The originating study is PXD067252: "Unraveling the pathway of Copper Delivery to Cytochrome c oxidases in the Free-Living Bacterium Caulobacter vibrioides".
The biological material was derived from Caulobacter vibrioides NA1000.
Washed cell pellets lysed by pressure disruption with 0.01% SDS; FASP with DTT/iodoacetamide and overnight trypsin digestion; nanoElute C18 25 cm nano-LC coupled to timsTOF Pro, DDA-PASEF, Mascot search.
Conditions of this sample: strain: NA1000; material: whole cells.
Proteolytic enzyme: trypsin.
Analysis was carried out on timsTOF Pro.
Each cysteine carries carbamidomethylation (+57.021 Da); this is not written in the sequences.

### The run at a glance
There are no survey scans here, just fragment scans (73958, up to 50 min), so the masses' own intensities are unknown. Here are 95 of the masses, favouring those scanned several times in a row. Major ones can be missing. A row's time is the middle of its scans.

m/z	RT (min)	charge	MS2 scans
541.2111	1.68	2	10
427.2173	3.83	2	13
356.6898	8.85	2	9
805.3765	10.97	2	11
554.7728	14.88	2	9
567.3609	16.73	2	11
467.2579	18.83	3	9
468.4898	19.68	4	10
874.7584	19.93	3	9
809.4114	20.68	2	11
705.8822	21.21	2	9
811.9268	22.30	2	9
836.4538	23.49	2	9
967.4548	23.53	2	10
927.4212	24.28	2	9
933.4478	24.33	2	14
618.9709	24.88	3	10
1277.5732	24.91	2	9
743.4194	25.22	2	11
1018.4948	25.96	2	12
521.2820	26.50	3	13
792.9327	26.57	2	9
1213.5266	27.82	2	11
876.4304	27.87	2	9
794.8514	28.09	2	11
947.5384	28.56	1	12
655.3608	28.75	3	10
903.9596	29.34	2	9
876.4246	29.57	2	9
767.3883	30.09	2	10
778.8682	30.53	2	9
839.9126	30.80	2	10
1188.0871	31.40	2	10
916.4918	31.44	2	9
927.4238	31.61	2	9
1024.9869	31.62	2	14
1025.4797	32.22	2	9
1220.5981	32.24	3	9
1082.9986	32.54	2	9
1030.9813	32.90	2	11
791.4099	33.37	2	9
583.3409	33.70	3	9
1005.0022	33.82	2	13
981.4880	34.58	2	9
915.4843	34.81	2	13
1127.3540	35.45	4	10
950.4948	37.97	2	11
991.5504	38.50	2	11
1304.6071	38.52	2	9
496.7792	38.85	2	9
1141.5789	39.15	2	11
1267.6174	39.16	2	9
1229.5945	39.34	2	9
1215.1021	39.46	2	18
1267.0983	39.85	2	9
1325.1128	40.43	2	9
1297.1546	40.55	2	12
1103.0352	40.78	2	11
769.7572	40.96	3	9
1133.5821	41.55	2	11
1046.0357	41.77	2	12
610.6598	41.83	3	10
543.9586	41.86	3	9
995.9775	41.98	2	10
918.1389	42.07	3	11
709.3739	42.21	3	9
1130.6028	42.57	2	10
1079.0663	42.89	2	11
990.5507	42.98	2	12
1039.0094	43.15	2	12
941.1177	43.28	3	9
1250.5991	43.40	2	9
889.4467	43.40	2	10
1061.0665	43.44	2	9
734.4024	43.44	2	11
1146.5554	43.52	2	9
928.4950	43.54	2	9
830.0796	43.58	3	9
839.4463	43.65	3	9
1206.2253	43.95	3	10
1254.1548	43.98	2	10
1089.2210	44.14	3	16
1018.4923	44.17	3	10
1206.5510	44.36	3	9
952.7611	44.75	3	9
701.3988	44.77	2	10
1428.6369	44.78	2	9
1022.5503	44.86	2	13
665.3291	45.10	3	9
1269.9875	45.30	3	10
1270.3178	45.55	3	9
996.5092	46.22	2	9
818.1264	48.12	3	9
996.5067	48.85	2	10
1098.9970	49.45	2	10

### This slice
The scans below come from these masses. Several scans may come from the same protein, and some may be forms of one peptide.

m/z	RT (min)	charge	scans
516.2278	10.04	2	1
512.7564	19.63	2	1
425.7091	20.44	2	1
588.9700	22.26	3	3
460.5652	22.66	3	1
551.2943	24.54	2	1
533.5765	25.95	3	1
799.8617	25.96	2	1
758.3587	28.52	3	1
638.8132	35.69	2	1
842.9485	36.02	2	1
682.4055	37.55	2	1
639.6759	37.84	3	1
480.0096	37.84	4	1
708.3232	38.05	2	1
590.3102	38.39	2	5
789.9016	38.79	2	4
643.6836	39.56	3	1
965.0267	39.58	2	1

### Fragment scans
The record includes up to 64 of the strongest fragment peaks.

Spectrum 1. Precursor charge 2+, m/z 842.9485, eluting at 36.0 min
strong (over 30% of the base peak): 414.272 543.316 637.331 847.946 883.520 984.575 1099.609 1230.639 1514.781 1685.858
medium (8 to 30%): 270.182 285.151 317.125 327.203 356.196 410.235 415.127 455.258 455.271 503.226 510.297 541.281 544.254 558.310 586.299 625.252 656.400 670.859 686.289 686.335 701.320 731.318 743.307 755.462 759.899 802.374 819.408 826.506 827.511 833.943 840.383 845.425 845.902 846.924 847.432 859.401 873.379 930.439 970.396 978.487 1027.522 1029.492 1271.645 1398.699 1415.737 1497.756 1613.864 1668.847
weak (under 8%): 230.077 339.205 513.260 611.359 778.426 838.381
Putative IDs:
1) AVVGQMDTGAVLEPAVK (99%)
From: Dehydratase, IlvD/Edd family (CC_1421, Q9A8D3)
Peak identities: 414.272 y4 | 543.316 y5 | 656.400 y6 | 755.462 y7 | 826.506 y8 | 883.520 y9 | 984.575 y10 | 1099.609 y11 | 1230.639 y12 | 1415.737 y14 | 1514.781 y15 | 1613.864 y16 | 270.182 b3 | 327.203 b4 | 455.258 b5 | 586.299 b6 | 701.320 b7 | 802.374 b8 | 859.401 b9 | 930.439 b10 | 1029.492 b11 | 1271.645 b13 | 670.859 y13-H2O^2 | 1398.699 y14-NH3 | 1497.756 y15-NH3 | 558.310 a6 | 833.943 p-H2O^2 | 827.511 y8+i

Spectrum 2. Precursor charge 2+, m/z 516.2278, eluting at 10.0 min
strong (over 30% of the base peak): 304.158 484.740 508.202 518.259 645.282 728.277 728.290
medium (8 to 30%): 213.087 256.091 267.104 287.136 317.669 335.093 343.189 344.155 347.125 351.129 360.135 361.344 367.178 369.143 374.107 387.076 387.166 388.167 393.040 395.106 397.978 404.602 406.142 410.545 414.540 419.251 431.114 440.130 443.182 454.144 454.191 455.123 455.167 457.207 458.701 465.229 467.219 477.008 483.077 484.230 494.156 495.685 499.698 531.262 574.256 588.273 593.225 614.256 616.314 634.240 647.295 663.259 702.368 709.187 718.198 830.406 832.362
Putative IDs:
1) DRDPEDER (60%)
2) another sequence or form (40%)
From: MarR-family transcriptional regulator (CCNA_00962, A0A0H3C6T1), if the peptide is right
Peak identities: 304.158 y2 | 645.282 y5 | 458.701 y7^2 | 387.166 b3 | 728.290 b6 | 287.136 y2-NH3

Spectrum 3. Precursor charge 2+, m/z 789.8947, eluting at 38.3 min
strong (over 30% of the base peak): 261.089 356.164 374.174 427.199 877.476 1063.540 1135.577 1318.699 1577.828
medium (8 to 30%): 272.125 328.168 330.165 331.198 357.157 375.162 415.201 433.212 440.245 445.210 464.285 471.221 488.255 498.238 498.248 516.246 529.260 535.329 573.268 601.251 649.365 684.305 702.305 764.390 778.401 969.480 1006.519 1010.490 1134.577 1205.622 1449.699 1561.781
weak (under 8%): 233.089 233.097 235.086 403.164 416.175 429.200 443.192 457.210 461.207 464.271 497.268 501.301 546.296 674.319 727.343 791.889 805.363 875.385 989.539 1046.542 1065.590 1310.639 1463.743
Putative IDs:
1) EMLAAGEIDNAGFIK (99%)
From: Dehydratase, IlvD/Edd family (CC_1421, Q9A8D3)
Peak identities: 464.285 y4 | 535.329 y5 | 649.365 y6 | 764.390 y7 | 877.476 y8 | 1006.519 y9 | 1063.540 y10 | 1134.577 y11 | 1205.622 y12 | 1318.699 y13 | 261.089 b2 | 374.174 b3 | 445.210 b4 | 516.246 b5 | 573.268 b6 | 702.305 b7 | 356.164 b3-H2O | 427.199 b4-H2O | 498.238 b5-H2O | 684.305 b7-H2O | 233.097 a2 | 488.255 a5 | 674.319 a7

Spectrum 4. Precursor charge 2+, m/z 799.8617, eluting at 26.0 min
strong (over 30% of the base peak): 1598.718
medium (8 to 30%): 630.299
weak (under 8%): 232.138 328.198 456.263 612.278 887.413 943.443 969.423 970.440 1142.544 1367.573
Putative IDs:
1) [Glu->pyro-Glu]-EALRDETGDPWDGR (25%)
2) another sequence or form (75%)
From: Quinol cytochrome oxidase polypeptide I (qoxB, A0A0H3C8Y3), if the peptide is right
Peak identities: 232.138 y2 | 630.299 y5 | 969.423 b9 | 1367.573 b12 | 612.278 y5-H2O | 1598.718 p

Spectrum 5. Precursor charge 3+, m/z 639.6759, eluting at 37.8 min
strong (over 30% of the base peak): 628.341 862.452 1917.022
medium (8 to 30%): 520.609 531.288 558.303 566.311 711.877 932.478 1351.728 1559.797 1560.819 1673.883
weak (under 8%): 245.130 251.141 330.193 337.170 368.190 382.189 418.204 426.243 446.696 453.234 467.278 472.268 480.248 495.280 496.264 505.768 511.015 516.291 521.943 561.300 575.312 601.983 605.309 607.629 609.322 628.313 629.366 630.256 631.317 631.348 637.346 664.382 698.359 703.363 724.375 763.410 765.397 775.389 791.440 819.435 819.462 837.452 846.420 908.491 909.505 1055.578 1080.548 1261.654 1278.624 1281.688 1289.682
Putative IDs:
1) LMLHAASLAFPHPLGGER (99%)
From: Ribosomal large subunit pseudouridine synthase C (CCNA_01343, A0A0H3C7P0)
Peak identities: 418.204 y4 | 531.288 y5 | 628.341 y6 | 765.397 y7 | 862.452 y8 | 1080.548 y10 | 1351.728 y13 | 711.877 y14^2 | 1559.797 y15 | 520.609 y15^3 | 558.303 y16^3 | 601.983 y17^3 | 245.130 b2 | 495.280 b4 | 566.311 b5 | 637.346 b6 | 724.375 b7 | 837.452 b8 | 908.491 b9 | 1055.578 b10 | 1289.682 b12 | 496.264 y9-H2O^2 | 703.363 y14-NH3^2 | 819.462 b8-H2O | 467.278 a4 | 1917.022 p | 382.189 internal MLH

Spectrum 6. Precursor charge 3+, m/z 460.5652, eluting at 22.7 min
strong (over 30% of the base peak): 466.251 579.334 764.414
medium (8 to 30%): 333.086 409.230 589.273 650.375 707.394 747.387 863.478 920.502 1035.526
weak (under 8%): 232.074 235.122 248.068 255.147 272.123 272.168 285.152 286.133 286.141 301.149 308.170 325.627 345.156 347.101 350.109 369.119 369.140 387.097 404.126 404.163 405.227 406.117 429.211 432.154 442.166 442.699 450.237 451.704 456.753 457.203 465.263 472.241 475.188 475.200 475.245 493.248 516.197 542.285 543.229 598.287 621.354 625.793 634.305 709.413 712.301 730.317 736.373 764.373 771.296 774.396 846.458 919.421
Putative IDs:
1) IACDGVGGALGHPR (99%)
From: Zinc-finger domain protein (CCNA_00189, A0A0H3C5C9)
Peak identities: 272.168 y2 | 409.230 y3 | 466.251 y4 | 579.334 y5 | 650.375 y6 | 707.394 y7 | 764.414 y8 | 863.478 y9 | 920.502 y10 | 1035.526 y11 | 598.287 y12^2 | 345.156 b3 | 730.317 b8 | 255.147 y2-NH3 | 747.387 y8-NH3 | 846.458 y9-NH3 | 589.273 y12-H2O^2 | 712.301 b8-H2O | 232.074 internal AC | 272.123 internal DGV | 308.170 internal LGH | 333.086 internal CDG | 347.101 internal ACD | 404.126 internal ACDG | 432.154 internal CDGV

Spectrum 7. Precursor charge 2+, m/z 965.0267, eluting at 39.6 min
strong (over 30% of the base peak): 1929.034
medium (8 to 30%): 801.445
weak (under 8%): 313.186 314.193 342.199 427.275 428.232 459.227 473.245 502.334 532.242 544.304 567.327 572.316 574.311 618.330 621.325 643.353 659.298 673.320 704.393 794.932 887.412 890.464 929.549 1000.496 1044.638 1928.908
Putative IDs:
1) IVEMVAEDLKPSDILTR (99%)
From: Dehydratase, IlvD/Edd family (CC_1421, Q9A8D3)
Peak identities: 502.334 y4 | 704.393 y6 | 801.445 y7 | 929.549 y8 | 342.199 b3 | 473.245 b4 | 572.316 b5 | 643.353 b6 | 887.412 b8 | 1000.496 b9 | 1929.034 p

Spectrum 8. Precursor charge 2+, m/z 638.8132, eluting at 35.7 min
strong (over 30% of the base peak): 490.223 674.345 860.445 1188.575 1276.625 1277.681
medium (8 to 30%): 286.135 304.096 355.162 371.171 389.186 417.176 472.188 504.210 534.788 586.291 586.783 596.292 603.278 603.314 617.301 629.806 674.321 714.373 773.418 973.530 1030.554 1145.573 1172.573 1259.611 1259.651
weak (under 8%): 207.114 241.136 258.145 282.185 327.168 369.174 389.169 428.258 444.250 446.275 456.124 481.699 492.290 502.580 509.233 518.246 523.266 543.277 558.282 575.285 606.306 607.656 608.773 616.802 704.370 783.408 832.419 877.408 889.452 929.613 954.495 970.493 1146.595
Putative IDs: not identified

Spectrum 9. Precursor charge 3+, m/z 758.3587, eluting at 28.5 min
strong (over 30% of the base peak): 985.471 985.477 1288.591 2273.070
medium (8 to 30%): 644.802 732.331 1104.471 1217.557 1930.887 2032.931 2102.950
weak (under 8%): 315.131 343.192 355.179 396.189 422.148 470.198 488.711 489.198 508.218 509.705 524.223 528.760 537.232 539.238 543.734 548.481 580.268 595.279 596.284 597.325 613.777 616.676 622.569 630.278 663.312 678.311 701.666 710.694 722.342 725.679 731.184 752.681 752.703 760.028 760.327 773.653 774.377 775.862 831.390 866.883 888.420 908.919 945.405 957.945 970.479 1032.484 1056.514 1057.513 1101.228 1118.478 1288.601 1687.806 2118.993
Putative IDs:
1) VAATDAGHDEHLAPGVYVDAAGH (99%)
From: Zinc-finger domain protein (CCNA_00189, A0A0H3C5C9)
Peak identities: 355.179 y4 | 470.198 y5 | 732.331 y7 | 831.390 y8 | 888.420 y9 | 985.477 y10 | 1056.514 y11 | 528.760 y11^2 | 775.862 y15^2 | 1687.806 y16 | 1930.887 y19 | 2102.950 y21 | 343.192 b4 | 1104.471 b11 | 1217.557 b12 | 1288.591 b13 | 644.802 b13^2 | 543.734 b11-H2O^2 | 752.681 p-NH3^3 | 2273.070 p | 315.131 internal DAAG

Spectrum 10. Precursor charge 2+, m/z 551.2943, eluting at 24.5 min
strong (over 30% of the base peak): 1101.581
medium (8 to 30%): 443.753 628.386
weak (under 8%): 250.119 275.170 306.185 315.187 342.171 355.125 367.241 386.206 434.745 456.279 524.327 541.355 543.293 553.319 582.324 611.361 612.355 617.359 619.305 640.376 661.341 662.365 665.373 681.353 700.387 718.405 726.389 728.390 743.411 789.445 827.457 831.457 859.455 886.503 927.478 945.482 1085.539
Putative IDs:
1) GGMIDSPLRR (90%)
From: Ribosomal large subunit pseudouridine synthase C (CCNA_01343, A0A0H3C7P0)
Peak identities: 541.355 y4 | 628.386 y5 | 743.411 y6 | 927.478 b9 | 524.327 y4-NH3 | 611.361 y5-NH3 | 306.185 y5-NH3^2 | 726.389 y6-NH3 | 1101.581 p

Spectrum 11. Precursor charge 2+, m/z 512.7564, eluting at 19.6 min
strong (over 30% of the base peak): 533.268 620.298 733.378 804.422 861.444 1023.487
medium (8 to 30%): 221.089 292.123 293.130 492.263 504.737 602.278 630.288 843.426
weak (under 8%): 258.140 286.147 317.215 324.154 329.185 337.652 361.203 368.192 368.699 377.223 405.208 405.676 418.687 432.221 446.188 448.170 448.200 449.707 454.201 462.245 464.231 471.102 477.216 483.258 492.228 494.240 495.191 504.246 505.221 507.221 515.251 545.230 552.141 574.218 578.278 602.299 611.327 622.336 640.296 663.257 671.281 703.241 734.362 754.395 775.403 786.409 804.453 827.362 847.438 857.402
Putative IDs:
1) YGALSTEAGR (99%)
From: histidine kinase (CCNA_01755, A0A0H3CA83)
Peak identities: 432.221 y4 | 533.268 y5 | 620.298 y6 | 733.378 y7 | 804.422 y8 | 861.444 y9 | 221.089 b2 | 405.208 b4 | 286.147 y3-NH3 | 515.251 y5-H2O | 602.299 y6-H2O | 786.409 y8-H2O | 843.426 y9-H2O | 504.246 p-NH3^2

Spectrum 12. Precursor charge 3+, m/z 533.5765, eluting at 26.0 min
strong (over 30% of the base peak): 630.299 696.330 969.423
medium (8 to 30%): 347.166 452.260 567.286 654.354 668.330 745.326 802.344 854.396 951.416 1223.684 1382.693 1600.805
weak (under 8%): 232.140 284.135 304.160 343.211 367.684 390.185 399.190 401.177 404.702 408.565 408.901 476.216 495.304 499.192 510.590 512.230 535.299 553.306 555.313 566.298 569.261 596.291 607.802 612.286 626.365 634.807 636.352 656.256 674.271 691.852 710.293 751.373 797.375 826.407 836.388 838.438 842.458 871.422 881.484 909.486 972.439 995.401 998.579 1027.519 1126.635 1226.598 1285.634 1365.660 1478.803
Putative IDs:
1) [Glu->pyro-Glu]-EALRDETGDPWDGR (55%)
2) another sequence or form (45%)
From: Quinol cytochrome oxidase polypeptide I (qoxB, A0A0H3C8Y3), if the peptide is right
Peak identities: 232.140 y2 | 347.166 y3 | 630.299 y5 | 745.326 y6 | 802.344 y7 | 452.260 b4 | 567.286 b5 | 696.330 b6 | 797.375 b7 | 399.190 b7^2 | 854.396 b8 | 969.423 b9 | 612.286 y5-H2O | 390.185 b7-H2O^2 | 836.388 b8-H2O | 951.416 b9-H2O | 668.330 a6 | 826.407 a8 | 401.177 internal RDE

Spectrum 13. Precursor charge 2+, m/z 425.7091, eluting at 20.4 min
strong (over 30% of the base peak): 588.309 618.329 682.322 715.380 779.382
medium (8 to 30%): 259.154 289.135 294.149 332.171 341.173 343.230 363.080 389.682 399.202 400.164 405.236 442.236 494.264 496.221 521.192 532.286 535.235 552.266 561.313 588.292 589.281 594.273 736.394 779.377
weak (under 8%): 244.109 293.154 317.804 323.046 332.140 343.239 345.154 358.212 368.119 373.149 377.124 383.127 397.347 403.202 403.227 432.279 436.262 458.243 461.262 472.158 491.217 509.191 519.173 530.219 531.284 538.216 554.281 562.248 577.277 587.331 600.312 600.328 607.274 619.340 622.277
Putative IDs:
1) APGMSLM[Oxidation]K (98%)
From: Quinol cytochrome oxidase polypeptide I (qoxB, A0A0H3C8Y3)
Peak identities: 294.149 y2 | 494.264 y4 | 682.322 y6 | 779.377 y7 | 618.329 y6-CH4SO | 715.380 y7-CH4SO

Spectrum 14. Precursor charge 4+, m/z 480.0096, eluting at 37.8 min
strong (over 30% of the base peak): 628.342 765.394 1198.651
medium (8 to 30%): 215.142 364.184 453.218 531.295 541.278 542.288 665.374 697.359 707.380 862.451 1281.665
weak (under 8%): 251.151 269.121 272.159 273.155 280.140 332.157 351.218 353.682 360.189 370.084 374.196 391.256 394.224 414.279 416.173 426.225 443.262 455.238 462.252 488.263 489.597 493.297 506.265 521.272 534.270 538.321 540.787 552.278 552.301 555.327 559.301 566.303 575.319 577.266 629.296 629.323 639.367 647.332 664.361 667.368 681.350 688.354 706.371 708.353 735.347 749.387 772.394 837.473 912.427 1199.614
The same neutral mass as scan 5, in a different charge state and at about the same time. Recurring here: scan 5's b5, y5, y6, y7 and y8.
Putative IDs:
1) LMLHAASLAFPHPLGGER (90%)
From: Ribosomal large subunit pseudouridine synthase C (CCNA_01343, A0A0H3C7P0)
Peak identities: 531.295 y5 | 628.342 y6 | 765.394 y7 | 862.451 y8 | 540.787 y10^2 | 566.303 b5 | 837.473 b8 | 374.196 y7-H2O^2 | 706.371 b7-H2O | 353.682 b7-H2O^2 | 538.321 a5 | 272.159 internal ASL | 280.140 internal HAA | 559.301 internal PHPLGG

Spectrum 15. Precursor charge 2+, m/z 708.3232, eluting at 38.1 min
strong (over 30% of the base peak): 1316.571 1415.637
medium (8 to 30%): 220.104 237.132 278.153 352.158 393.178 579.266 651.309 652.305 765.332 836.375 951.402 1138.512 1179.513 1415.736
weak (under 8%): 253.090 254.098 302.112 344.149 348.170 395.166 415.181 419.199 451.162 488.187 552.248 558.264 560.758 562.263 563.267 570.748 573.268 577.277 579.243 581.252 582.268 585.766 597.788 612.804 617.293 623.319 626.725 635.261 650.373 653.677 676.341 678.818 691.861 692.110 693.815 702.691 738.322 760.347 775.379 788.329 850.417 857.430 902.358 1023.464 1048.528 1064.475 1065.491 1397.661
Putative IDs:
1) VHDLDAWWDMK (99%)
From: Quinol cytochrome oxidase polypeptide I (qoxB, A0A0H3C8Y3)
Peak identities: 278.153 y2 | 393.178 y3 | 579.266 y4 | 765.332 y5 | 836.375 y6 | 951.402 y7 | 1064.475 y8 | 1179.513 y9 | 1316.571 y10 | 237.132 b2 | 352.158 b3 | 651.309 b6 | 419.199 b7^2 | 1023.464 b8 | 1138.512 b9 | 635.261 b10^2 | 581.252 y9-H2O^2 | 562.263 b5-H2O | 1415.637 p | 302.112 internal WD | 415.181 internal DLDA

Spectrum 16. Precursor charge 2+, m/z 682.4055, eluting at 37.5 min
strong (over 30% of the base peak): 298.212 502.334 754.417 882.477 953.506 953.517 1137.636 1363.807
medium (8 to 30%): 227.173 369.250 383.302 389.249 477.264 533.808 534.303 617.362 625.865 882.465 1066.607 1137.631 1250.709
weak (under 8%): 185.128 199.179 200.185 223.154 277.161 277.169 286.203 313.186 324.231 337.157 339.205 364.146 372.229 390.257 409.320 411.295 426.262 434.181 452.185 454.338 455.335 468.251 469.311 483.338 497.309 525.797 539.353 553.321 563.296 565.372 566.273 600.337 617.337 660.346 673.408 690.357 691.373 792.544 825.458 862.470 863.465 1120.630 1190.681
Putative IDs:
1) LLALAGAHDLLTR (99%)
From: histidine kinase (CCNA_01755, A0A0H3CA83)
Peak identities: 389.249 y3 | 502.334 y4 | 617.362 y5 | 754.417 y6 | 825.458 y7 | 882.477 y8 | 953.517 y9 | 477.264 y9^2 | 1066.607 y10 | 533.808 y10^2 | 1137.636 y11 | 1250.709 y12 | 625.865 y12^2 | 227.173 b2 | 298.212 b3 | 411.295 b4 | 539.353 b6 | 862.470 b9 | 372.229 y3-NH3 | 600.337 y5-NH3 | 468.251 y9-H2O^2 | 199.179 a2 | 383.302 a4 | 673.408 p-H2O^2 | 1363.807 p | 185.128 internal LA | 313.186 internal ALAG | 369.250 internal LALA

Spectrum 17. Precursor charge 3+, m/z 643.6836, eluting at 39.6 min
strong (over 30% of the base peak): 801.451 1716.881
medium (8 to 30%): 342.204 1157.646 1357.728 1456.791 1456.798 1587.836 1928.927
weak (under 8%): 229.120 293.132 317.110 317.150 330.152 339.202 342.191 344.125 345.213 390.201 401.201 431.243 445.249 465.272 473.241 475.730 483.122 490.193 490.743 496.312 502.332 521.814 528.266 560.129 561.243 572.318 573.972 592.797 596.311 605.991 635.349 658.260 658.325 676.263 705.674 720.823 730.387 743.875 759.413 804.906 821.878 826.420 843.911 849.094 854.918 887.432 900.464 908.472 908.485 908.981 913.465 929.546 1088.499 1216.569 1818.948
Same neutral mass as scan 7, at another charge and at about the same time. Shared peaks include scan 7's b3, b4, b5, b8, y4, y7 and y8.
Putative IDs:
1) IVEMVAEDLKPSDILTR (99%)
From: Dehydratase, IlvD/Edd family (CC_1421, Q9A8D3)
Peak identities: 502.332 y4 | 801.451 y7 | 929.546 y8 | 465.272 y8^2 | 521.814 y9^2 | 1157.646 y10 | 1357.728 y12 | 1456.798 y13 | 1587.836 y14 | 1716.881 y15 | 908.485 y16^2 | 605.991 y16^3 | 342.204 b3 | 473.241 b4 | 572.318 b5 | 887.432 b8 | 635.349 y11-NH3^2 | 445.249 a4 | 229.120 internal VE | 908.981 y16^2+i

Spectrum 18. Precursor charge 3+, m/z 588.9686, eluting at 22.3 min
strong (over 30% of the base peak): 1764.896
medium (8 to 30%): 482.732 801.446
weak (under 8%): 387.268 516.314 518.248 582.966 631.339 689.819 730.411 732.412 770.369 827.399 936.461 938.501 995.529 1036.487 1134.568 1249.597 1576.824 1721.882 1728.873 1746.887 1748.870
Putative IDs:
1) TSQRPAEGHAVDELVR (99%)
From: Inosine-uridine nucleoside N-ribohydrolase (CCNA_02005, A0A0H3C7Y5)
Peak identities: 387.268 y3 | 516.314 y4 | 631.339 y5 | 730.411 y6 | 801.446 y7 | 938.501 y8 | 995.529 y9 | 1576.824 y14 | 770.369 b7 | 827.399 b8 | 482.732 b9^2 | 518.248 b10^2 | 1134.568 b11 | 1249.597 b12 | 689.819 b13^2 | 582.966 p-H2O^3 | 1764.896 p

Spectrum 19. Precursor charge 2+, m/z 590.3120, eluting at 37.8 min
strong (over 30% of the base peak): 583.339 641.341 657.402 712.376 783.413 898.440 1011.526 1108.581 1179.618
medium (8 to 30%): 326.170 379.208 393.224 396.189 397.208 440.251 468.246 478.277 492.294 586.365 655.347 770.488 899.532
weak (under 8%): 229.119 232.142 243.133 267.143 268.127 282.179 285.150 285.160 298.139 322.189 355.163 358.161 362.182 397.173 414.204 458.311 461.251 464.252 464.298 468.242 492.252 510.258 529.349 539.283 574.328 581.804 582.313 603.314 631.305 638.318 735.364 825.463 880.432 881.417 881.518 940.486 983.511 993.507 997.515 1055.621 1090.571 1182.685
Putative IDs:
1) APLDAAYVFGR (99%)
From: Inosine-uridine nucleoside N-ribohydrolase (CCNA_02005, A0A0H3C7Y5)
Peak identities: 232.142 y2 | 379.208 y3 | 478.277 y4 | 641.341 y5 | 712.376 y6 | 783.413 y7 | 898.440 y8 | 1011.526 y9 | 1108.581 y10 | 282.179 b3 | 397.208 b4 | 468.246 b5 | 539.283 b6 | 362.182 y3-NH3 | 461.251 y4-NH3 | 880.432 y8-H2O | 881.417 y8-NH3 | 993.507 y9-H2O | 1090.571 y10-H2O | 440.251 a5 | 581.804 p-NH3^2 | 1179.618 p | 229.119 internal LD | 326.170 internal PLD | 631.305 internal PLDAAY

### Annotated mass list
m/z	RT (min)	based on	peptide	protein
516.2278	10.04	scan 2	DRDPEDER (uncertain)	MarR-family transcriptional regulator (A0A0H3C6T1), if the peptide is right
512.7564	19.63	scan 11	YGALSTEAGR	histidine kinase (A0A0H3CA83)
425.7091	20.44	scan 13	APGMSLM[Oxidation]K	qoxB
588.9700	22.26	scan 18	TSQRPAEGHAVDELVR	Inosine-uridine nucleoside N-ribohydrolase (A0A0H3C7Y5)
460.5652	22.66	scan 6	IACDGVGGALGHPR	Zinc-finger domain protein (A0A0H3C5C9)
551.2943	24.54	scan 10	GGMIDSPLRR	Ribosomal large subunit pseudouridine synthase C (A0A0H3C7P0)
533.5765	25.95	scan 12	[Glu->pyro-Glu]-EALRDETGDPWDGR (uncertain)	qoxB, if the peptide is right
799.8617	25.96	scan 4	[Glu->pyro-Glu]-EALRDETGDPWDGR (only a guess)	qoxB, if the peptide is right
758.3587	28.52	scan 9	VAATDAGHDEHLAPGVYVDAAGH	Zinc-finger domain protein (A0A0H3C5C9)
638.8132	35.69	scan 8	not assigned	-
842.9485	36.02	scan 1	AVVGQMDTGAVLEPAVK	Dehydratase, IlvD/Edd family (Q9A8D3)
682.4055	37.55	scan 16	LLALAGAHDLLTR	histidine kinase (A0A0H3CA83)
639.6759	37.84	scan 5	LMLHAASLAFPHPLGGER	Ribosomal large subunit pseudouridine synthase C (A0A0H3C7P0)
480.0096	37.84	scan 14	LMLHAASLAFPHPLGGER	Ribosomal large subunit pseudouridine synthase C (A0A0H3C7P0)
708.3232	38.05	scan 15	VHDLDAWWDMK	qoxB
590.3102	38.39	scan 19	APLDAAYVFGR	Inosine-uridine nucleoside N-ribohydrolase (A0A0H3C7Y5)
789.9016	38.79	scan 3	EMLAAGEIDNAGFIK	Dehydratase, IlvD/Edd family (Q9A8D3)
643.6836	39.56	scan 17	IVEMVAEDLKPSDILTR	Dehydratase, IlvD/Edd family (Q9A8D3)
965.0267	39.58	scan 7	IVEMVAEDLKPSDILTR	Dehydratase, IlvD/Edd family (Q9A8D3)

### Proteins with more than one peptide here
- Scans 1, 3, 7 and 17: 3 peptides of Dehydratase, IlvD/Edd family (CC_1421, Q9A8D3). These scans cover residues 177-191, 247-263 and 569-585 of its 600 residues.
- Scans 5, 10 and 14: 2 peptides of Ribosomal large subunit pseudouridine synthase C (CCNA_01343, A0A0H3C7P0). These scans cover residues 130-139 and 220-237 of its 270 residues.
- Scans 6 and 9: 2 peptides of Zinc-finger domain protein (CCNA_00189, A0A0H3C5C9). These scans cover residues 32-45 and 66-88 of its 88 residues.
- Scans 11 and 16: 2 peptides of histidine kinase (CCNA_01755, A0A0H3CA83). These scans cover residues 402-414 and 468-477 of its 550 residues.
- Scans 13 and 15: 2 peptides of Quinol cytochrome oxidase polypeptide I (qoxB, A0A0H3C8Y3). These scans cover residues 225-232 and 566-576 of its 665 residues. Scans 4 and 12 may belong here too.
- Scans 18 and 19: 2 peptides of Inosine-uridine nucleoside N-ribohydrolase (CCNA_02005, A0A0H3C7Y5). These scans cover residues 73-83 and 94-109 of its 319 residues.